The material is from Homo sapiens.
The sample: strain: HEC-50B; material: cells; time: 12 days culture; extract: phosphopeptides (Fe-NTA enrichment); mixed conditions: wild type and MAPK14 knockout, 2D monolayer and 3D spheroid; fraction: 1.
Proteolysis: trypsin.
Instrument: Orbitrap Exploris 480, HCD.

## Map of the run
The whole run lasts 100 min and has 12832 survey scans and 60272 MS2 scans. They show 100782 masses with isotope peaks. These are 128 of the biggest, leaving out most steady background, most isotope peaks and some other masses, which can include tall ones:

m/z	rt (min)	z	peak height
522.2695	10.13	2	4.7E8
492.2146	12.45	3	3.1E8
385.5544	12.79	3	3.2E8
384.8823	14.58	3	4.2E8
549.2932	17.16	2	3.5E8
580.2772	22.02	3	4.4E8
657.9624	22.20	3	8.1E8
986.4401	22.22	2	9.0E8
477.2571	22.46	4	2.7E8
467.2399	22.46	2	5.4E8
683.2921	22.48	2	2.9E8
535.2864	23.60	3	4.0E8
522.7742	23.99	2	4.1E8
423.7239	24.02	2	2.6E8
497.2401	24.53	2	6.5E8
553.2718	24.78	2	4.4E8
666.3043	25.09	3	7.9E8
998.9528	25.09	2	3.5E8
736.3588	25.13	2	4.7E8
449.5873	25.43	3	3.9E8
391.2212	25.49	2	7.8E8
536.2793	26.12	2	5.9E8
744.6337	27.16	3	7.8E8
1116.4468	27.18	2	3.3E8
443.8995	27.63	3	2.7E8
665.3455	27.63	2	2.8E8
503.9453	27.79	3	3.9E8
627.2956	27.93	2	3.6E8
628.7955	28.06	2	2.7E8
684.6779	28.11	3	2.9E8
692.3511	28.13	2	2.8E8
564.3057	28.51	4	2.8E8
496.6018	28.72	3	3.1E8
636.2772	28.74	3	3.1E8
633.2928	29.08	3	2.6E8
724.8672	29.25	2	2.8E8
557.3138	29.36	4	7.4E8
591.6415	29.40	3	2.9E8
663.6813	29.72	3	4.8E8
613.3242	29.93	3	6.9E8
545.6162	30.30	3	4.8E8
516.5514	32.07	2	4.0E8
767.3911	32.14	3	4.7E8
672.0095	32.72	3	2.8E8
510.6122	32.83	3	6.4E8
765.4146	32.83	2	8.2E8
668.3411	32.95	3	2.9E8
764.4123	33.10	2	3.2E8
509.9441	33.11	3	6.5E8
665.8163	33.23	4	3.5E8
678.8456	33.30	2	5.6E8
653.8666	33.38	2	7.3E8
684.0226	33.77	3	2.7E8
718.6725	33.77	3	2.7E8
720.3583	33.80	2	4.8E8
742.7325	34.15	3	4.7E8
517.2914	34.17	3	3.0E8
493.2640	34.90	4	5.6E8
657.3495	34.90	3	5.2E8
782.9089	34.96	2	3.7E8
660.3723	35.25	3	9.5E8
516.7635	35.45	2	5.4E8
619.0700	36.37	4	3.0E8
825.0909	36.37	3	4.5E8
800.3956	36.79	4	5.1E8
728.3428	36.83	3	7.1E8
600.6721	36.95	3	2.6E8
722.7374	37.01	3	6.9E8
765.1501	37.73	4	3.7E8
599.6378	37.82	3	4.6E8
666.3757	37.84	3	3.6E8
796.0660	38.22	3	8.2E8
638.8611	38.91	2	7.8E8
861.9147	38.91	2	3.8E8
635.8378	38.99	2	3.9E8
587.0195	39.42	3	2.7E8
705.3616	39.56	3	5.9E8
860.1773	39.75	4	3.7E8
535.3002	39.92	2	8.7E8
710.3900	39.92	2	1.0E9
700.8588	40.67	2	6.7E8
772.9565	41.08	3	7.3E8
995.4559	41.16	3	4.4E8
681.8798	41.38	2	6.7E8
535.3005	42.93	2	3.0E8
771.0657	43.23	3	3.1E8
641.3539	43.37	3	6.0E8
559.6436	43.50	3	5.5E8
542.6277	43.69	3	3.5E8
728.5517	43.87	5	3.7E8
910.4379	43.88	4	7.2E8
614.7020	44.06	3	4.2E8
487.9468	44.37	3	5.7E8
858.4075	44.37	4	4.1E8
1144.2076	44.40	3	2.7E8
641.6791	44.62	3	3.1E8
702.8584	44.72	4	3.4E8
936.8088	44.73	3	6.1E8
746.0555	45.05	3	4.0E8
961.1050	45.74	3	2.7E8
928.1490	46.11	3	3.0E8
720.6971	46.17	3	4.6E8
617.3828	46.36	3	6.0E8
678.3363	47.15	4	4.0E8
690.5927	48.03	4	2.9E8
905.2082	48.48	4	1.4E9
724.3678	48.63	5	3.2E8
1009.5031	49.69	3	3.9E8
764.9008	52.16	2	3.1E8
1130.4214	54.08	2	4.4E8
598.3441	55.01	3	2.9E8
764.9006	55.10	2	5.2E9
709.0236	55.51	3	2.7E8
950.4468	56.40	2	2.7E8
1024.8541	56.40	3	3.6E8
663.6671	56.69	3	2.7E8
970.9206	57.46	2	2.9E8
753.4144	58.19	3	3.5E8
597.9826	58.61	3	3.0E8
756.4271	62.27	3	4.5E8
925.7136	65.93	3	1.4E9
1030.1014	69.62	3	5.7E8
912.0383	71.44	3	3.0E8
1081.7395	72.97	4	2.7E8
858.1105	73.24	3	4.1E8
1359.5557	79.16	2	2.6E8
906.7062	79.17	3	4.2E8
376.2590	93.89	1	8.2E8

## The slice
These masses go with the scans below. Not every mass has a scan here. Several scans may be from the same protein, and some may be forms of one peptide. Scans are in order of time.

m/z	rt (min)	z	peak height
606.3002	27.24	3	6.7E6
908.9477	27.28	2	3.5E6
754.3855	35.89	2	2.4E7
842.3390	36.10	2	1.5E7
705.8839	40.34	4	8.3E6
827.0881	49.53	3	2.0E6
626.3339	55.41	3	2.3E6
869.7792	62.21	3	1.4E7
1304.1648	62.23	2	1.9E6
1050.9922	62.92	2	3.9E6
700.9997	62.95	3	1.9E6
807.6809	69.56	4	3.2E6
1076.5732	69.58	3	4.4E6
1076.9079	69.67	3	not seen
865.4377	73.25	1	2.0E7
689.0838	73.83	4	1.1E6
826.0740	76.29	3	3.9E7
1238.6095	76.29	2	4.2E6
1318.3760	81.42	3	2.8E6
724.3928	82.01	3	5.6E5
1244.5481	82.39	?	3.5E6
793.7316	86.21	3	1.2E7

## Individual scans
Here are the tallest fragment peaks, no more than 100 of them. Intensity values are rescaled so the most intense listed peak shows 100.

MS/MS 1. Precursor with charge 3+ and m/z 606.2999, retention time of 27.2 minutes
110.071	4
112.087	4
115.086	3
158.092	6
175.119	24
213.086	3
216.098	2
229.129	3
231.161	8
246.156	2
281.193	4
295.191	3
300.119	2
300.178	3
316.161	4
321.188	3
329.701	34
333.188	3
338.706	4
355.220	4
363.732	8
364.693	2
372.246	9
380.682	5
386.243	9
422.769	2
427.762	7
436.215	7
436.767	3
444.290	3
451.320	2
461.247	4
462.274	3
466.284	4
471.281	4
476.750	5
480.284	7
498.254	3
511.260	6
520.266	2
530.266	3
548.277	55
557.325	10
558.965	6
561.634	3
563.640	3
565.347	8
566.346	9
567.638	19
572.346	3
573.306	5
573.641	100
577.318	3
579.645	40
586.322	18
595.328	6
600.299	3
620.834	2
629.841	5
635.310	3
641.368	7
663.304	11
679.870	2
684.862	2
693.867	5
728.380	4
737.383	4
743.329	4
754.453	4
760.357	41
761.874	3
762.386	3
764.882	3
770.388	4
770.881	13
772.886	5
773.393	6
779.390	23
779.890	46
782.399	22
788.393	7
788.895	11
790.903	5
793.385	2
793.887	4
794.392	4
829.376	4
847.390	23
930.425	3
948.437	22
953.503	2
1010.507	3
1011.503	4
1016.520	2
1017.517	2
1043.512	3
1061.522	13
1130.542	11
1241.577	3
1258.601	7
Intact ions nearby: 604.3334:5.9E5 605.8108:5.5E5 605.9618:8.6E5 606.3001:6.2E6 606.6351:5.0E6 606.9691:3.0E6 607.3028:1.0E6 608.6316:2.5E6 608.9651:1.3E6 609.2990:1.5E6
Call: (tmtpro)-RQS(ph)LTSPDSQSAR
ID confidence: 0.99
Source protein: Probable E3 ubiquitin-protein ligase HERC1 (HERC1, Q15751)
Fragment matches: 112.087 immonium R-NH3 | 158.092 y1-NH3+ | 175.119 y1+ | 213.086 int(PD) | 216.098 int(SQ) | 229.129 y2-NH3+ | 231.161 b1++ | 246.156 y2+ | 295.191 b2++ | 300.119 int(SPD) | 316.161 y3-NH3+ | 329.701 b3-H3PO4++ | 333.188 y3+ | 380.682 y7++ | 386.243 b4-H3PO4++ | 436.767 b5-H3PO4++ | 461.247 y4+ | 476.750 b5-H2O++ | 480.284 b6-H3PO4++ | 520.266 b6-H2O++ | 530.266 y5-H2O+ | 548.277 y5+ | 572.346 b2-NH3+ | 573.641 prec-H3PO4+++ | 586.322 b8-H3PO4++ | 600.299 prec-H2O+++ | 629.841 b9-H3PO4++ | 635.310 b8++ | 663.304 y6+ | 693.867 b10-H3PO4++ | 728.380 a3+ | 737.383 b11-H3PO4++ | 743.329 y7-NH3+ | 760.357 y7+ | 829.376 y8-H2O+ | 847.390 y8+ | 930.425 y9-H2O+ | 948.437 y9+ | 1043.512 y10-H2O+ | 1061.522 y10+ | 1130.542 y11-H3PO4+ | 1258.601 y12-H3PO4+

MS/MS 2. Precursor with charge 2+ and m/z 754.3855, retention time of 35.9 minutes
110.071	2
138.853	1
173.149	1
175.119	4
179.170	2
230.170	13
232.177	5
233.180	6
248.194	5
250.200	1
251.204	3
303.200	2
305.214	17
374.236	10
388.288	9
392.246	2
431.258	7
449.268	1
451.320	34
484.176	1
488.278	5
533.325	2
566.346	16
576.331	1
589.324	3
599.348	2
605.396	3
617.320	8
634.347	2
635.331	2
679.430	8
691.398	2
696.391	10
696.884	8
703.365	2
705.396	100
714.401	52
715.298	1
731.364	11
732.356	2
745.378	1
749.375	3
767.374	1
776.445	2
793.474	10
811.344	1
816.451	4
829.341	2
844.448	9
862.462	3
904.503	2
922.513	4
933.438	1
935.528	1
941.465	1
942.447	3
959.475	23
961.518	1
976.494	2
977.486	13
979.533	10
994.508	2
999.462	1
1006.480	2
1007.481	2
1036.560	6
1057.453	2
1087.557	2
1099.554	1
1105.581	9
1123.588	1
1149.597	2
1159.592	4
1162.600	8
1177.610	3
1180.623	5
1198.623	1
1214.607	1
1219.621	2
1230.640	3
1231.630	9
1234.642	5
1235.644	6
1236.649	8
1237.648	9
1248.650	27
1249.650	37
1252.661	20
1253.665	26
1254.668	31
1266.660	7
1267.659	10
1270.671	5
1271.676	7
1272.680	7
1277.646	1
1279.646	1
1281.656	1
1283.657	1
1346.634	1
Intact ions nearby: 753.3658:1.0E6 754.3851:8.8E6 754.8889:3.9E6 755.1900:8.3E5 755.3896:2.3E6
Call: (tmtpro)-S(ph)NENLDK(tmtpro)
ID confidence: 0.99
Source protein: UAP56-interacting factor (FYTTD1, Q96QD9)
Fragment matches: 305.214 intact tag | 451.320 y1+ | 488.278 b2-H3PO4+ | 566.346 y2+ | 617.320 b3-H3PO4+ | 679.430 y3+ | 705.396 prec-H3PO4++ | 715.298 b3+ | 731.364 b4-H3PO4+ | 745.378 prec-H2O++ | 776.445 y4-NH3+ | 793.474 y4+ | 829.341 b4+ | 844.448 b5-H3PO4+ | 904.503 y5-H2O+ | 922.513 y5+ | 959.475 b6-H3PO4+ | 1036.560 y6+ | 1057.453 b6+

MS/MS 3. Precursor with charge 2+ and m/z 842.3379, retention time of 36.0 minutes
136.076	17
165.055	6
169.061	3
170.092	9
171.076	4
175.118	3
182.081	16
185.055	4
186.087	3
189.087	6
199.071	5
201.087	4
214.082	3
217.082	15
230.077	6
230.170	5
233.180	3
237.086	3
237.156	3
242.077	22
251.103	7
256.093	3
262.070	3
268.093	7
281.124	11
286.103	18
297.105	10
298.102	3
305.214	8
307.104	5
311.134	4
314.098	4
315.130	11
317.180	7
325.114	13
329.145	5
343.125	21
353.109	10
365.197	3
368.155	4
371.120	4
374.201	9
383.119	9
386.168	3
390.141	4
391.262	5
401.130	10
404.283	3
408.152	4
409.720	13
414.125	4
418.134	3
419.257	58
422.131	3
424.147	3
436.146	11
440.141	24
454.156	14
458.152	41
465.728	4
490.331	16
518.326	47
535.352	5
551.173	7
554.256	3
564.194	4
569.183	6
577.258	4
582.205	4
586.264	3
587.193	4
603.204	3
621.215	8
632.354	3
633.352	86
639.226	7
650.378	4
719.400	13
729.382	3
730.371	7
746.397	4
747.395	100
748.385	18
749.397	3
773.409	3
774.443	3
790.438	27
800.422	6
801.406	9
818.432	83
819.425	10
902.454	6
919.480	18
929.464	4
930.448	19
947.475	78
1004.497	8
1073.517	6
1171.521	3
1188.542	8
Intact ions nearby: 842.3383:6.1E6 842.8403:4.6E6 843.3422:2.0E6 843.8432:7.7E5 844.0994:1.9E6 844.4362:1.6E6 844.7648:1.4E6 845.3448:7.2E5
Call: (tmtpro)-NVDNAEGS(ph)DTDY
ID confidence: 0.90
Not ruled out: (tmtpro)-NVDNAEGSDT(ph)DY (0.05)
Localization is not certain.
Source protein: Probable E3 ubiquitin-protein ligase HERC1 (HERC1, Q15751)
Fragment matches for the leading candidate: 136.076 immonium Y | 182.081 y1+ | 186.087 int(NA) | 189.087 int(DT-CO) | 199.071 int(DT-H2O) | 201.087 int(AE) | 217.082 int(DT) | 230.077 int(DN) | 297.105 y2+ | 305.214 intact tag | 315.130 int(NAE) | 329.145 int(VDN) | 391.262 a1+ | 419.257 b1+ | 490.331 a2+ | 518.326 b2+ | 582.205 y5-H3PO4+ | 633.352 b3+ | 639.226 y6-H3PO4+ | 719.400 a4+ | 729.382 b4-H2O+ | 730.371 b4-NH3+ | 747.395 b4+ | 790.438 a5+ | 800.422 b5-H2O+ | 801.406 b5-NH3+ | 818.432 b5+ | 919.480 a6+ | 929.464 b6-H2O+ | 930.448 b6-NH3+ | 947.475 b6+ | 1004.497 b7+ | 1073.517 b8-H3PO4+ | 1188.542 b9-H3PO4+

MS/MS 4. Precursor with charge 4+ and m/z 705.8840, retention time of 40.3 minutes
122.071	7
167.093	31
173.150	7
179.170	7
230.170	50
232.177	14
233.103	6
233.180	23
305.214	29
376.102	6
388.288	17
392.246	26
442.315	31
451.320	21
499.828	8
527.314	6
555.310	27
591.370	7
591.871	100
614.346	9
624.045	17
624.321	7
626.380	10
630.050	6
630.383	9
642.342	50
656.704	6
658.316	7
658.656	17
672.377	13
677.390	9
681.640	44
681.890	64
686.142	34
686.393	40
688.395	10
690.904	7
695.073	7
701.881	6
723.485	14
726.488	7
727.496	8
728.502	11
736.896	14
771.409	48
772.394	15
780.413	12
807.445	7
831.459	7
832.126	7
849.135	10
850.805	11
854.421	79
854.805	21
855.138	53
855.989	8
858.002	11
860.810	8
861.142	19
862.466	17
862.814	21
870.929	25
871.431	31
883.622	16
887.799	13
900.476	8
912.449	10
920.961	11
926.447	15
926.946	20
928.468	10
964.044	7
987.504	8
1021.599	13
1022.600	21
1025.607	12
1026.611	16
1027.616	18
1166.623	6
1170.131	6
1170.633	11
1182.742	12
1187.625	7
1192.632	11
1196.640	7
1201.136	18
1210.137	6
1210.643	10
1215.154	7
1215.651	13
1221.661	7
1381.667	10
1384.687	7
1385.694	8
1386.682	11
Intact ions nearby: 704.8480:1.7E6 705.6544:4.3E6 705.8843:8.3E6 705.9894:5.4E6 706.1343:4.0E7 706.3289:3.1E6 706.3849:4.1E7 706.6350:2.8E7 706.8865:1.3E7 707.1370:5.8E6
Call: no peptide assigned

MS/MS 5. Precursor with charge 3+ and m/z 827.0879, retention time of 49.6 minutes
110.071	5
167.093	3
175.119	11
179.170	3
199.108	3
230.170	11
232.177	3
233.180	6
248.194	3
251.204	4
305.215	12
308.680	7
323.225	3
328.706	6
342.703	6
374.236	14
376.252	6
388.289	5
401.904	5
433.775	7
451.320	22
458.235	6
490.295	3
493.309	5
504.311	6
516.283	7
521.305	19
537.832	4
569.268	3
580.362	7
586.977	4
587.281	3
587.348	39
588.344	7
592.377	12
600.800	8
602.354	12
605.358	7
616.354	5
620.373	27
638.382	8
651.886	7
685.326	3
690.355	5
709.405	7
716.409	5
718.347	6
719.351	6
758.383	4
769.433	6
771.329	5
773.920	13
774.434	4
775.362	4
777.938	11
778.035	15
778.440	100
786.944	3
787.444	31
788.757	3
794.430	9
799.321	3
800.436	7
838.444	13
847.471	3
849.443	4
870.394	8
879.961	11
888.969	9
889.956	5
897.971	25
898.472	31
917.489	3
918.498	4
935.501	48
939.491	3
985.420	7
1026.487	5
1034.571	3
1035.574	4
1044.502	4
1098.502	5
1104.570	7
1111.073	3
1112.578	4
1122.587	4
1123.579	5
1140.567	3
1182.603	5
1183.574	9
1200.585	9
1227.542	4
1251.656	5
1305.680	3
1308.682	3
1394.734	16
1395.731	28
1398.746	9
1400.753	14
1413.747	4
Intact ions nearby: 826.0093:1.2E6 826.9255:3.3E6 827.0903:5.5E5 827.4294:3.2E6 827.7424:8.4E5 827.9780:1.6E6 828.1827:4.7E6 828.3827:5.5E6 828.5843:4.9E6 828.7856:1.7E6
Call: (tmtpro)-AQT(ph)PPISSLPTSPSDEVGRR
ID confidence: 0.90
Source protein: Probable E3 ubiquitin-protein ligase HERC1 (HERC1, Q15751)
Fragment matches: 175.119 y1+ | 305.215 intact tag | 308.680 y5++ | 376.252 b1+ | 458.235 y8++ | 504.311 b2+ | 587.348 b3-H3PO4+ | 600.800 y11++ | 616.354 y5+ | 685.326 b3+ | 794.430 prec-H3PO4+++ | 849.443 y16++ | 888.969 y17-H2O++ | 897.971 y17++ | 898.472 y17++ 13C | 939.491 y18-H3PO4++ | 1183.574 y11-NH3+ | 1200.585 y11+

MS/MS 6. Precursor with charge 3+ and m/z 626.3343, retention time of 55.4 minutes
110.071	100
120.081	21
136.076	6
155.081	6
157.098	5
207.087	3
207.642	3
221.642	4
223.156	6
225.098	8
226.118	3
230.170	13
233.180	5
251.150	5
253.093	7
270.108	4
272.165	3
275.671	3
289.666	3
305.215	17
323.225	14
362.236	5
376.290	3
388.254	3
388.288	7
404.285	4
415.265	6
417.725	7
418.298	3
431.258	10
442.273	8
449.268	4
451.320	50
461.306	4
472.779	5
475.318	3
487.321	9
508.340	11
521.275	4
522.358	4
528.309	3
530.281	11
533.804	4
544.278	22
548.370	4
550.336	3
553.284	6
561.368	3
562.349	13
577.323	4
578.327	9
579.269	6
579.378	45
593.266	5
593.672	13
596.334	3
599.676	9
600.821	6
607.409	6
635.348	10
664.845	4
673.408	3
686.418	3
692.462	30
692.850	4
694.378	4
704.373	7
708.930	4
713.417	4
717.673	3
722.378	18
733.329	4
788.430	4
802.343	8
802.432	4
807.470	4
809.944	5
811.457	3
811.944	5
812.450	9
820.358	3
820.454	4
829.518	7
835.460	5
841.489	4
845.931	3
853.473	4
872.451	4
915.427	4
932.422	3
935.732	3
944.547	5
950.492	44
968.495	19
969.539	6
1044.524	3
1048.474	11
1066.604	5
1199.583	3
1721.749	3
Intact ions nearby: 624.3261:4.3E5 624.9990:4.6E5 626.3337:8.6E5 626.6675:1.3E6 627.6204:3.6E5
Call: (tmtpro)-GS(ph)FGSIDHLQK(tmtpro)
ID confidence: 0.98
Source protein: Kinesin-like protein KIF27 (KIF27, Q86VH2)
Fragment matches: 110.071 immonium H | 120.081 immonium F | 223.156 int(HL-CO) | 225.098 int(DH-CO) | 251.150 int(HL) | 253.093 int(DH) | 305.215 intact tag | 362.236 b1+ | 415.265 y4++ | 431.258 b2-H3PO4+ | 451.320 y1+ | 472.779 y5++ | 544.278 b8-H3PO4++ | 561.368 y2-H2O+ | 562.349 y2-NH3+ | 578.327 b3-H3PO4+ | 579.378 y2+ | 593.266 b8++ | 593.672 prec-H3PO4+++ | 600.821 b9-H3PO4++ | 635.348 b4-H3PO4+ | 664.845 b10-H3PO4++ | 692.462 y3+ | 722.378 b5-H3PO4+ | 733.329 b4+ | 802.343 b5-H2O+ | 820.358 b5+ | 829.518 y4+ | 835.460 b6-H3PO4+ | 915.427 b6-H2O+ | 944.547 y5+ | 950.492 b7-H3PO4+ | 1048.474 b7+

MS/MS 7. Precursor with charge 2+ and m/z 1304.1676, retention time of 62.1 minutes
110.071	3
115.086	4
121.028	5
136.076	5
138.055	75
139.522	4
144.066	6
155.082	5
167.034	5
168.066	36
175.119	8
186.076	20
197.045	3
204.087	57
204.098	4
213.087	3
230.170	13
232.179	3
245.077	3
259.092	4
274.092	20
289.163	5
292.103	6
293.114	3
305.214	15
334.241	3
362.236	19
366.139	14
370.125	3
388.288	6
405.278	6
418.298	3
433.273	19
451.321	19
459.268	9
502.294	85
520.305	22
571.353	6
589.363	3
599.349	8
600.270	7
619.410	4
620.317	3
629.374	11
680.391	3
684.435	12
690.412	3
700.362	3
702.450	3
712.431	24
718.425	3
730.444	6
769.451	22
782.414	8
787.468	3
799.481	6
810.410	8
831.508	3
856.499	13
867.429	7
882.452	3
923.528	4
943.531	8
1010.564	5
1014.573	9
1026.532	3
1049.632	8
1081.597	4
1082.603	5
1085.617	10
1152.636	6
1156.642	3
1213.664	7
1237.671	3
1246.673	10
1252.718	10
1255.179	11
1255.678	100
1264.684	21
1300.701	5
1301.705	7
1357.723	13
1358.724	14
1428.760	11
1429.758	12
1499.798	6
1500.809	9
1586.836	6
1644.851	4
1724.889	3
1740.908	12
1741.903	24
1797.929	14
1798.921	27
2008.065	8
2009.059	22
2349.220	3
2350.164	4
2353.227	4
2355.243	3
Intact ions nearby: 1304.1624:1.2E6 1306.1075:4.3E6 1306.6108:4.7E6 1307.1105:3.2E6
Call: (tmtpro)-GAS(ph)PLGPGSAAGSGAAASGGLGLGLGGR
ID confidence: 0.99
Source protein: Myb/SANT-like DNA-binding domain-containing protein 2 (MSANTD2, Q6P1R3)
Fragment matches: 175.119 y1+ | 289.163 y3+ | 305.214 intact tag | 334.241 a1+ | 362.236 b1+ | 405.278 a2+ | 433.273 b2+ | 459.268 y5+ | 502.294 b3-H3PO4+ | 599.349 b4-H3PO4+ | 600.270 b3+ | 629.374 y7+ | 712.431 b5-H3PO4+ | 769.451 b6-H3PO4+ | 782.414 a5+ | 799.481 y9+ | 810.410 b5+ | 856.499 y10+ | 867.429 b6+ | 923.528 b8-H3PO4+ | 943.531 y11+ | 1010.564 b9-H3PO4+ | 1014.573 y12+ | 1081.597 b10-H3PO4+ | 1082.603 b10-H3PO4+ 13C | 1085.617 y13+ | 1152.636 b11-H3PO4+ | 1156.642 y14+ | 1213.664 y15+ | 1255.179 prec-H3PO4++ | 1300.701 y16+ | 1301.705 y16+ 13C | 1357.723 y17+ | 1358.724 y17+ 13C | 1428.760 y18+ | 1429.758 y18+ 13C | 1499.798 y19+ | 1500.809 y19+ 13C | 1586.836 y20+ | 1740.908 y22+ | 1741.903 y22+ 13C | 1797.929 y23+ | 1798.921 y23+ 13C | 2008.065 y25+

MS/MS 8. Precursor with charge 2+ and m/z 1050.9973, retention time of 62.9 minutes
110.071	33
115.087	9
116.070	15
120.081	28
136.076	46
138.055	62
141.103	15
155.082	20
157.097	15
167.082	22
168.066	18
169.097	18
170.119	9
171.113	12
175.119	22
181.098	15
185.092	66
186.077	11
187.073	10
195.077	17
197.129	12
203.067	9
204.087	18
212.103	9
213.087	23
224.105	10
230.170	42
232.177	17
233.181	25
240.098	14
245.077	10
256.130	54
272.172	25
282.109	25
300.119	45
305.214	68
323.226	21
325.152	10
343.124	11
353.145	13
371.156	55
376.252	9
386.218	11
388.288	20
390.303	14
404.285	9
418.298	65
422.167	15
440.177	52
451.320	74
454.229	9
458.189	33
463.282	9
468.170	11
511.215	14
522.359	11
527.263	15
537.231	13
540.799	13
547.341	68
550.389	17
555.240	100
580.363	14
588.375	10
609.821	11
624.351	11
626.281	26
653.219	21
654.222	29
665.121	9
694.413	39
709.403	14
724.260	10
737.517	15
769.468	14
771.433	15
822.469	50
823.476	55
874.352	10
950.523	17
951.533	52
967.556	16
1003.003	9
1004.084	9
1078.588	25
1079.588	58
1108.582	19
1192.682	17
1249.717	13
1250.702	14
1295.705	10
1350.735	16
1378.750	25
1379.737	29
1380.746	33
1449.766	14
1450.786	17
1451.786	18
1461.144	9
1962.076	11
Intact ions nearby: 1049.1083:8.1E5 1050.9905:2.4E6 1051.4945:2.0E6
Call: (tmtpro)-LEFQQQLGEAPSDAS(ph)P
ID confidence: 0.98
Source protein: Bublin coiled-coil protein (BBLN, Q9BUW7)
Fragment matches: 116.070 y1+ | 120.081 immonium F | 185.092 y2-H3PO4+ | 256.130 y3-H3PO4+ | 282.109 int(PSD-H2O) | 300.119 int(PSD) | 305.214 intact tag | 371.156 y4-H3PO4+ | 390.303 a1+ | 418.298 b1+ | 458.189 y5-H3PO4+ | 547.341 b2+ | 555.240 y6-H3PO4+ | 626.281 y7-H3PO4+ | 653.219 y6+ | 694.413 b3+ | 724.260 y7+ | 822.469 b4+ | 950.523 b5+ | 1078.588 b6+

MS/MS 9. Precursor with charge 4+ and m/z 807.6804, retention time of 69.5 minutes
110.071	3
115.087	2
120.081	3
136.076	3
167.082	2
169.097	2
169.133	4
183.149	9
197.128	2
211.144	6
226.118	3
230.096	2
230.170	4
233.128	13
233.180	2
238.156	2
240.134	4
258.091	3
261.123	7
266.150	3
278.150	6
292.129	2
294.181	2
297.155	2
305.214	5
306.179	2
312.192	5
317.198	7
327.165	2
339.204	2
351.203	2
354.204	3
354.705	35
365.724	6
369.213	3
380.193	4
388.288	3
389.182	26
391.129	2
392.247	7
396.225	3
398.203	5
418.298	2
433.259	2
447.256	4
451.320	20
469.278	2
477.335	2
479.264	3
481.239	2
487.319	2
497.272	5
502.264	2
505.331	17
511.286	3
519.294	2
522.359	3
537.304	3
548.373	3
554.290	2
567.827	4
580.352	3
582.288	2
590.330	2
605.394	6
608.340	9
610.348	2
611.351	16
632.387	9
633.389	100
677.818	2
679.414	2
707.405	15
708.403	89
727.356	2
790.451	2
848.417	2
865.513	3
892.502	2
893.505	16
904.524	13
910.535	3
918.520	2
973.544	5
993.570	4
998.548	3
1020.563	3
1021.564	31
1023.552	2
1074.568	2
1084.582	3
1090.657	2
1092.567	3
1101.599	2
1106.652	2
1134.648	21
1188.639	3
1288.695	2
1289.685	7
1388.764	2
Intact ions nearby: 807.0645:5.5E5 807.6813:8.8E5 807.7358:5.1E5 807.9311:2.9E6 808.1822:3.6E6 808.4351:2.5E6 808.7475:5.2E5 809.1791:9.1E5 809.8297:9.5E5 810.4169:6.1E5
Call: (tmtpro)-SIQPYQIPITGPAAVTSQS(ph)PVPC(cam)K(tmtpro)
ID confidence: 0.95
Source protein: Regulator of MON1-CCZ1 complex (RMC1, Q96DM3)
Fragment matches: 136.076 immonium Y | 169.097 int(PA) | 169.133 int(PV-CO) | 183.149 int(IP-CO) | 197.128 int(PV) | 211.144 int(IP) | 226.118 int(QP) | 230.096 int(PC(cam)-CO) | 233.128 int(PY-CO) | 240.134 int(PAA) | 258.091 int(PC(cam)) | 261.123 int(PY) | 292.129 int(YQ) | 294.181 int(PVP) | 297.155 int(GPAA) | 305.214 intact tag | 306.179 y2++ | 312.192 int(PIT) | 327.165 int(TGPA) | 339.204 int(IQP) | 354.705 y3++ | 369.213 int(PITG) | 389.182 int(QPY) | 392.247 b1+ | 451.320 y1+ | 477.335 a2+ | 487.319 b2-H2O+ | 502.264 int(IQPY) | 505.331 b2+ | 537.304 int(PITGPA) | 605.394 a3+ | 611.351 y2+ | 633.389 b3+ | 708.403 y3+ | 790.451 y4-NH3+ | 865.513 a5+ | 893.505 b5+ | 904.524 y5+ | 973.544 y6-H3PO4+ | 993.570 a6+ | 998.548 y17-H3PO4++ | 1021.564 b6+ | 1101.599 y7-H3PO4+ | 1106.652 a7+ | 1134.648 b7+ | 1188.639 y8-H3PO4+ | 1289.685 y9-H3PO4+ | 1388.764 y10-H3PO4+

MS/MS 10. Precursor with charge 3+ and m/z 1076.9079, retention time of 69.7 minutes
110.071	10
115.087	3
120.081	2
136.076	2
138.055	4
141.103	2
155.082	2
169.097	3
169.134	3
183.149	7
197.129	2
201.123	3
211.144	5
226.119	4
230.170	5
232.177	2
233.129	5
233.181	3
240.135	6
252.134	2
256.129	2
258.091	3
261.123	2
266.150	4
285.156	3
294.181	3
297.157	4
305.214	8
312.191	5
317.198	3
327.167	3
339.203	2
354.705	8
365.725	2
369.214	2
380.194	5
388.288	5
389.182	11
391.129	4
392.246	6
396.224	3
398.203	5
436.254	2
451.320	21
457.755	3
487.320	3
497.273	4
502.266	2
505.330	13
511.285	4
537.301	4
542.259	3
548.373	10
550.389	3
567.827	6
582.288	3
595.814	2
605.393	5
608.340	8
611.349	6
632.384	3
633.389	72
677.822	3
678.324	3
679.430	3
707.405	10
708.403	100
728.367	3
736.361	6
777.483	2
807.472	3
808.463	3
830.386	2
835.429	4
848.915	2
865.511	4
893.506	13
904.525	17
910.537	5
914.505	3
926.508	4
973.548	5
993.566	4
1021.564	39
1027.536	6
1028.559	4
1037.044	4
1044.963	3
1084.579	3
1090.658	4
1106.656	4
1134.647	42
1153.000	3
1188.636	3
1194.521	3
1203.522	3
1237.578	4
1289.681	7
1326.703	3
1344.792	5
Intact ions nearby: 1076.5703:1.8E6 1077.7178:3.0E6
Call: (tmtpro)-SIQPYQIPITGPAAVTSQS(ph)PVPC(cam)K(tmtpro) selected as M+1
ID confidence: 0.95
Source protein: Regulator of MON1-CCZ1 complex (RMC1, Q96DM3)
Fragment matches: 136.076 immonium Y | 141.103 int(PA-CO) | 155.082 int(GP) | 169.097 int(PA) | 169.134 int(PV-CO) | 183.149 int(IP-CO) | 197.129 int(PV) | 201.123 int(VT) | 211.144 int(IP) | 226.119 int(QP) | 233.129 int(PY-CO) | 240.135 int(PAA) | 256.129 int(TGP) | 258.091 int(PC(cam)) | 261.123 int(PY) | 294.181 int(PVP) | 297.157 int(GPAA) | 305.214 intact tag | 312.191 int(PIT) | 327.167 int(TGPA) | 339.203 int(IQP) | 354.705 y3++ | 369.214 int(PITG) | 389.182 int(QPY) | 392.246 b1+ | 451.320 y1+ | 487.320 b2-H2O+ | 502.266 int(IQPY) | 505.330 b2+ | 537.301 int(PITGPA) | 605.393 a3+ | 611.349 y2+ | 633.389 b3+ | 708.403 y3+ | 807.472 y4+ | 865.511 a5+ | 893.506 b5+ | 904.525 y5+ | 973.548 y6-H3PO4+ | 993.566 a6+ | 1021.564 b6+ | 1106.656 a7+ | 1134.647 b7+ | 1188.636 y8-H3PO4+ | 1289.681 y9-H3PO4+ | 1344.792 b9+

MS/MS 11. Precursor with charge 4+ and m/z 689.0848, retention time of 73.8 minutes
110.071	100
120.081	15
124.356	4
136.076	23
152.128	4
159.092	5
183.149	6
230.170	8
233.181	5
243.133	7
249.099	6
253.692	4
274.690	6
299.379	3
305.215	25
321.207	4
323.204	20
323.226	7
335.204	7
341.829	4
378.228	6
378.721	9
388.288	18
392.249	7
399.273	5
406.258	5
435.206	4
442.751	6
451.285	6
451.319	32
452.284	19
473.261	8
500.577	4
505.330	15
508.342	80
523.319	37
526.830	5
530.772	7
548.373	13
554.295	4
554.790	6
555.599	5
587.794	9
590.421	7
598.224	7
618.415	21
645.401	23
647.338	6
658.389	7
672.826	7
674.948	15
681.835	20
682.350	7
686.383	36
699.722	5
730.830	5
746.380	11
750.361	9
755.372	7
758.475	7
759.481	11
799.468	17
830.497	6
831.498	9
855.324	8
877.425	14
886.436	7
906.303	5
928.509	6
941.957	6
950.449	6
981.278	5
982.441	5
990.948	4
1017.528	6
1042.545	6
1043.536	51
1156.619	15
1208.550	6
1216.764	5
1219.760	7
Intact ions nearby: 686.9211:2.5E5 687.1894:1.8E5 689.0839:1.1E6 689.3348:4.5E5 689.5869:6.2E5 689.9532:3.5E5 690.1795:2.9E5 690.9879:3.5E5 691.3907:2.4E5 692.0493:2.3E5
Call: (tmtpro)-FAYLEDLHS(ph)EFDEQHGK(tmtpro)
ID confidence: 0.99
Source protein: Vesicle-trafficking protein SEC22b (SEC22B, O75396)
Fragment matches: 110.071 immonium H | 120.081 immonium F | 136.076 immonium Y | 243.133 int(LE) | 305.215 intact tag | 323.204 y3++ | 378.721 y4-NH3++ | 442.751 y5-H2O++ | 451.319 y1+ | 452.284 b1+ | 508.342 y2+ | 523.319 b2+ | 645.401 y3+ | 647.338 b8++ | 658.389 a3+ | 681.835 y9-H3PO4++ | 686.383 b3+ | 746.380 b10-H3PO4++ | 750.361 y10-H3PO4++ | 799.468 b4+ | 877.425 b12-H3PO4++ | 928.509 b5+ | 1017.528 y6+ | 1043.536 b6+ | 1156.619 b7+

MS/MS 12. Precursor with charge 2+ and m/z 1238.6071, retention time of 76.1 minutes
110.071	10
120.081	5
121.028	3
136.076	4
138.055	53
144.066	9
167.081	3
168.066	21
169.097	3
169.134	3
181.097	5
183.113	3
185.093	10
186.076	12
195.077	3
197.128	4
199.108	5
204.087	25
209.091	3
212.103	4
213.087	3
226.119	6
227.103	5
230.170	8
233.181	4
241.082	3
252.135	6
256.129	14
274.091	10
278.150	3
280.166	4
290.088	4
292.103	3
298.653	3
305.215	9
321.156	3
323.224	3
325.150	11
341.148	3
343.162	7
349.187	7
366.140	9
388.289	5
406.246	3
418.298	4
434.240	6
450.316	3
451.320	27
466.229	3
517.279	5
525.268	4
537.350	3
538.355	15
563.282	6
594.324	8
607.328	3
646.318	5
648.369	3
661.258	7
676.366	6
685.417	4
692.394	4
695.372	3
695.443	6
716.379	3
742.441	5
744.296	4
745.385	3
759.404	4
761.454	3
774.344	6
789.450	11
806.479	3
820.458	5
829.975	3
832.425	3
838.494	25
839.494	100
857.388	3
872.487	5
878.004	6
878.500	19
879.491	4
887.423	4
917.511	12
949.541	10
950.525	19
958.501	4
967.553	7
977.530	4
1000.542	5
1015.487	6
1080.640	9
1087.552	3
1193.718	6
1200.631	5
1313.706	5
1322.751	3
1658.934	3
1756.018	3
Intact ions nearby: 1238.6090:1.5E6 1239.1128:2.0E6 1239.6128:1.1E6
Call: (ac)-AAASVT(ph)PPGS(ph)LELLQPGFSK(tmtpro)
ID confidence: 0.98
Source protein: TNF receptor-associated factor 2 (TRAF2, Q12933)
Fragment matches: 120.081 immonium F | 167.081 b2-H2O+ | 185.093 b2+ | 252.135 int(PPG) | 256.129 b3+ | 305.215 intact tag | 325.150 b4-H2O+ | 343.162 b4+ | 451.320 y1+ | 525.268 b6-H3PO4+ | 538.355 y2+ | 661.258 int(PPGS(ph)LE) | 685.417 y3+ | 742.441 y4+ | 829.975 y13-H3PO4++ | 839.494 y5+ | 878.500 y14-H3PO4++ | 949.541 y6-H2O+ | 950.525 y6-NH3+ | 967.553 y6+ | 1080.640 y7+ | 1193.718 y8+ | 1322.751 y9+ | 1658.934 y13-H3PO4+ | 1756.018 y14-H3PO4+

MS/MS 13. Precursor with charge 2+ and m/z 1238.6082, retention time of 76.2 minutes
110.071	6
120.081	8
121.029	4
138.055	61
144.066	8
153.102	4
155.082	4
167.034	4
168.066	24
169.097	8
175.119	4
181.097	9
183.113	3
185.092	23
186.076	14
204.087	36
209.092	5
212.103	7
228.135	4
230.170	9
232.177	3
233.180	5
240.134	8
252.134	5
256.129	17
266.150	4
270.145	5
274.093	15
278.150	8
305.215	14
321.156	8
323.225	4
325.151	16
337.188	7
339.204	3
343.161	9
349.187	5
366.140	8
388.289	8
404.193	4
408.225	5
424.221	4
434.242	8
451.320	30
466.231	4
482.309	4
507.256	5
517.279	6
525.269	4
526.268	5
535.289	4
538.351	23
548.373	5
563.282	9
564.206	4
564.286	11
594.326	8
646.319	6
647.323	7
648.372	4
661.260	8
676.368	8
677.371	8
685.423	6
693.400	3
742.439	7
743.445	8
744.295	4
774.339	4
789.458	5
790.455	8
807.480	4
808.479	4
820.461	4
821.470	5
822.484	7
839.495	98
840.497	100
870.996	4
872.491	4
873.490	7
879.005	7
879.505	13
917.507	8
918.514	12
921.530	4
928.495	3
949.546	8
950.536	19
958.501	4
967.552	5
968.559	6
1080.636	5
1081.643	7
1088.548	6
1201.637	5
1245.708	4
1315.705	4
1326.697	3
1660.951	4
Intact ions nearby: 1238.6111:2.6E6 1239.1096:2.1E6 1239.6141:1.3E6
The same precursor as scan 12 and at about the same time. The peaks in common include that scan's b4+, y1+, y2+, y3+, y4+, y5+, y6+ and y7+.
Call: (ac)-AAASVT(ph)PPGS(ph)LELLQPGFSK(tmtpro)
ID confidence: 0.98
Source protein: TNF receptor-associated factor 2 (TRAF2, Q12933)
Fragment matches: 120.081 immonium F | 185.092 b2+ | 228.135 a3+ | 252.134 int(PPG) | 256.129 b3+ | 305.215 intact tag | 325.151 b4-H2O+ | 339.204 int(LQP) | 343.161 b4+ | 424.221 b5-H2O+ | 451.320 y1+ | 525.269 b6-H3PO4+ | 538.351 y2+ | 564.206 int(PGS(ph)LE) | 661.260 int(PPGS(ph)LE) | 685.423 y3+ | 742.439 y4+ | 839.495 y5+ | 840.497 y5+ 13C | 949.546 y6-H2O+ | 967.552 y6+ | 968.559 y6+ 13C | 1080.636 y7+

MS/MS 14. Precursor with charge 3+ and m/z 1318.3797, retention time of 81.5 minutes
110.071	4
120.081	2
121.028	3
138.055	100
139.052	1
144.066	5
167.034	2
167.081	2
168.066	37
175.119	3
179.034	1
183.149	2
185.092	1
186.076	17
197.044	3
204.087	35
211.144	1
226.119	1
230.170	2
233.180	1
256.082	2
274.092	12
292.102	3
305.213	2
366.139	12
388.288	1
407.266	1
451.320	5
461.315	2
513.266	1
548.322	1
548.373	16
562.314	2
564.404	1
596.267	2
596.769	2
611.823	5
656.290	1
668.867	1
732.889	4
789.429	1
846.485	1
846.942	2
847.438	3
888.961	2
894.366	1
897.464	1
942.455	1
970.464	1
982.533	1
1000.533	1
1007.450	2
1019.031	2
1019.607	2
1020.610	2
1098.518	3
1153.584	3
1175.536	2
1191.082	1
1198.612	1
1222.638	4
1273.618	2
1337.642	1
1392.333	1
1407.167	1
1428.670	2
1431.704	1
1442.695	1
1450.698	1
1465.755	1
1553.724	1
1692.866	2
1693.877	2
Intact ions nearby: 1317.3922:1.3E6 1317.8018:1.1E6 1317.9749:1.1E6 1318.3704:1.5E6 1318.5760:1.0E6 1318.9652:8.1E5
Call: (tmtpro)-DLPK(tmtpro)RTATQRPEGTSLQQDPEAPT(ph)VPK(tmtpro)
ID confidence: 0.60
Source protein: Endonuclease 8-like 1 (NEIL1, Q96FI4), if the peptide is right
Fragment matches: 305.213 intact tag | 451.320 y1+ | 548.373 y2+ | 611.823 y8++ | 897.464 y13++ | 1222.638 y8+ | 1273.618 y20-NH3++

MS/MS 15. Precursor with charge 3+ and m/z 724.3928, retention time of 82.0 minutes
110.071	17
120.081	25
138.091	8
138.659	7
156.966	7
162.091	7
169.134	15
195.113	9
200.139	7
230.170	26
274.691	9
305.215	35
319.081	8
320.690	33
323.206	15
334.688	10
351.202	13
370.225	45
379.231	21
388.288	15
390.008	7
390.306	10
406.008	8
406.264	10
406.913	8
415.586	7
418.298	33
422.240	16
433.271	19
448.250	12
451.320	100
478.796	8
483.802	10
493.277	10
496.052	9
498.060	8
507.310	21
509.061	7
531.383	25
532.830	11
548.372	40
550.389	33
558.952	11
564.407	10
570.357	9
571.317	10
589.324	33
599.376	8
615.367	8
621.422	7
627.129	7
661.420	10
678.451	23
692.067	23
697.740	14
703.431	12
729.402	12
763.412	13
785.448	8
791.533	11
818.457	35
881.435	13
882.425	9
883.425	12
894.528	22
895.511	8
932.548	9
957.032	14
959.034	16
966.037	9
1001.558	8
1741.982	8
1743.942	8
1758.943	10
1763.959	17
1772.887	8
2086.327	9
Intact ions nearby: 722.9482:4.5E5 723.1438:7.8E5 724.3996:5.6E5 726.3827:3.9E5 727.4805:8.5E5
Call: unknown

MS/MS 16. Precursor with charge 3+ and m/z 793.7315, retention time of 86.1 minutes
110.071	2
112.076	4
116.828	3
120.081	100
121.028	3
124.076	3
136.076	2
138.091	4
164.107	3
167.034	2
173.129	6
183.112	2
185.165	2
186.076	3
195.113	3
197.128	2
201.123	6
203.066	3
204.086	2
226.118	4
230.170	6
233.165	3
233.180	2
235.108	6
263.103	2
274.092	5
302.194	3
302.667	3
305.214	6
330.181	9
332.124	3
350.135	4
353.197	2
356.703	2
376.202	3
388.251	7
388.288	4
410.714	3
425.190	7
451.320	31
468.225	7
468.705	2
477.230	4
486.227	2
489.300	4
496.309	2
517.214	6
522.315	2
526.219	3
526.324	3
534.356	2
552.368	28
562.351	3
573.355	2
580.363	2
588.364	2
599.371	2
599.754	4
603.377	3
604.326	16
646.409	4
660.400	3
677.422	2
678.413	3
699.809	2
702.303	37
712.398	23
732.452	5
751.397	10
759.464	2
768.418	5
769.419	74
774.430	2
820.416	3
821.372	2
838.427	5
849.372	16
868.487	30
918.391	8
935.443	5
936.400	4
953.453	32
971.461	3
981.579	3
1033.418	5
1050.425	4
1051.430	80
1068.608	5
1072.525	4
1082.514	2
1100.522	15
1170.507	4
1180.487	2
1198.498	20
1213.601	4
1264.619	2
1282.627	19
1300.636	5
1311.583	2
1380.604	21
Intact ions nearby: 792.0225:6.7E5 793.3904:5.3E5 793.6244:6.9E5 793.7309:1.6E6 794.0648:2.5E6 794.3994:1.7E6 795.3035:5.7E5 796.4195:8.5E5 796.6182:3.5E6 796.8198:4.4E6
Call: (tmtpro)-T(ph)TDFSDFLSIVGC(cam)TK(tmtpro)
ID confidence: 0.95
Source protein: Cysteine and histidine-rich domain-containing protein 1 (CHORDC1, Q9UHD1)
Fragment matches: 120.081 immonium F | 173.129 int(LS-CO) | 183.112 int(LS-H2O) | 201.123 int(LS) | 203.066 int(SD) | 235.108 int(FS) | 263.103 int(DF) | 305.214 intact tag | 332.124 int(DFS-H2O) | 350.135 int(DFS) | 356.703 y3++ | 451.320 y1+ | 486.227 b1+ | 489.300 b2-H3PO4+ | 534.356 y2-H2O+ | 552.368 y2+ | 604.326 b3-H3PO4+ | 702.303 b3+ | 712.398 y3+ | 751.397 b4-H3PO4+ | 769.419 y4+ | 821.372 a4+ | 838.427 b5-H3PO4+ | 849.372 b4+ | 868.487 y5+ | 918.391 b5-H2O+ | 936.400 b5+ | 953.453 b6-H3PO4+ | 981.579 y6+ | 1033.418 b6-H2O+ | 1051.430 b6+ | 1068.608 y7+ | 1100.522 b7-H3PO4+ | 1170.507 a7+ | 1180.487 b7-H2O+ | 1198.498 b7+ | 1213.601 b8-H3PO4+ | 1300.636 b9-H3PO4+ | 1311.583 b8+ | 1380.604 b9-H2O+

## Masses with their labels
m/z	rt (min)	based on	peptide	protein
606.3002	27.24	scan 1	(tmtpro)-RQS(ph)LTSPDSQSAR	HERC1
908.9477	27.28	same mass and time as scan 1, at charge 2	(tmtpro)-RQS(ph)LTSPDSQSAR	HERC1
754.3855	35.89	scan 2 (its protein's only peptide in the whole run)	(tmtpro)-S(ph)NENLDK(tmtpro)	FYTTD1 (rests on one peptide)
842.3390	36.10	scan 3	(tmtpro)-NVDNAEGS(ph)DTDY (site uncertain)	HERC1
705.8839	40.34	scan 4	unlabelled	-
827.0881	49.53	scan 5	(tmtpro)-AQT(ph)PPISSLPTSPSDEVGRR	HERC1
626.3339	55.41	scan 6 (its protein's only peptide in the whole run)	(tmtpro)-GS(ph)FGSIDHLQK(tmtpro)	KIF27 (rests on one peptide)
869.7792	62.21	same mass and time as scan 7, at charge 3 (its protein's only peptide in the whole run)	(tmtpro)-GAS(ph)PLGPGSAAGSGAAASGGLGLGLGGR	MSANTD2 (rests on one peptide)
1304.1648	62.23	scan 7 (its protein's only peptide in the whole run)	(tmtpro)-GAS(ph)PLGPGSAAGSGAAASGGLGLGLGGR	MSANTD2 (rests on one peptide)
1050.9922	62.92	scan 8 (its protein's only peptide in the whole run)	(tmtpro)-LEFQQQLGEAPSDAS(ph)P	BBLN (rests on one peptide)
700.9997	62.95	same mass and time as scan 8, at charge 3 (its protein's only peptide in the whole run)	(tmtpro)-LEFQQQLGEAPSDAS(ph)P	BBLN (rests on one peptide)
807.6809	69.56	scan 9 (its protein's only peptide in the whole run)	(tmtpro)-SIQPYQIPITGPAAVTSQS(ph)PVPC(cam)K(tmtpro)	RMC1 (rests on one peptide)
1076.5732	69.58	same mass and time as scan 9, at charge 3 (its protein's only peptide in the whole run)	(tmtpro)-SIQPYQIPITGPAAVTSQS(ph)PVPC(cam)K(tmtpro)	RMC1 (rests on one peptide)
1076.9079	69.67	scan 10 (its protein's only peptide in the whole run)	(tmtpro)-SIQPYQIPITGPAAVTSQS(ph)PVPC(cam)K(tmtpro) selected as M+1	RMC1 (rests on one peptide)
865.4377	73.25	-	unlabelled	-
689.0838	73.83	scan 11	(tmtpro)-FAYLEDLHS(ph)EFDEQHGK(tmtpro)	SEC22B
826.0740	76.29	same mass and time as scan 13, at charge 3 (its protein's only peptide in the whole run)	(ac)-AAASVT(ph)PPGS(ph)LELLQPGFSK(tmtpro)	TRAF2 (rests on one peptide)
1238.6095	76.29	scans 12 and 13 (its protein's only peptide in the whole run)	(ac)-AAASVT(ph)PPGS(ph)LELLQPGFSK(tmtpro)	TRAF2 (rests on one peptide)
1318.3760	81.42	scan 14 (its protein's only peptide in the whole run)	(tmtpro)-DLPK(tmtpro)RTATQRPEGTSLQQDPEAPT(ph)VPK(tmtpro) (uncertain)	NEIL1, if the peptide is right (rests on one peptide)
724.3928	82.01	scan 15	unlabelled	-
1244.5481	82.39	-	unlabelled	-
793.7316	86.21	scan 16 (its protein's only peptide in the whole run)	(tmtpro)-T(ph)TDFSDFLSIVGC(cam)TK(tmtpro)	CHORDC1 (rests on one peptide)

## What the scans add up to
- Scans 1, 3 and 5: 3 peptides of Probable E3 ubiquitin-protein ligase HERC1 (HERC1, Q15751). These scans cover residues 2699-2730 and 4850-4861 of its 4861 residues.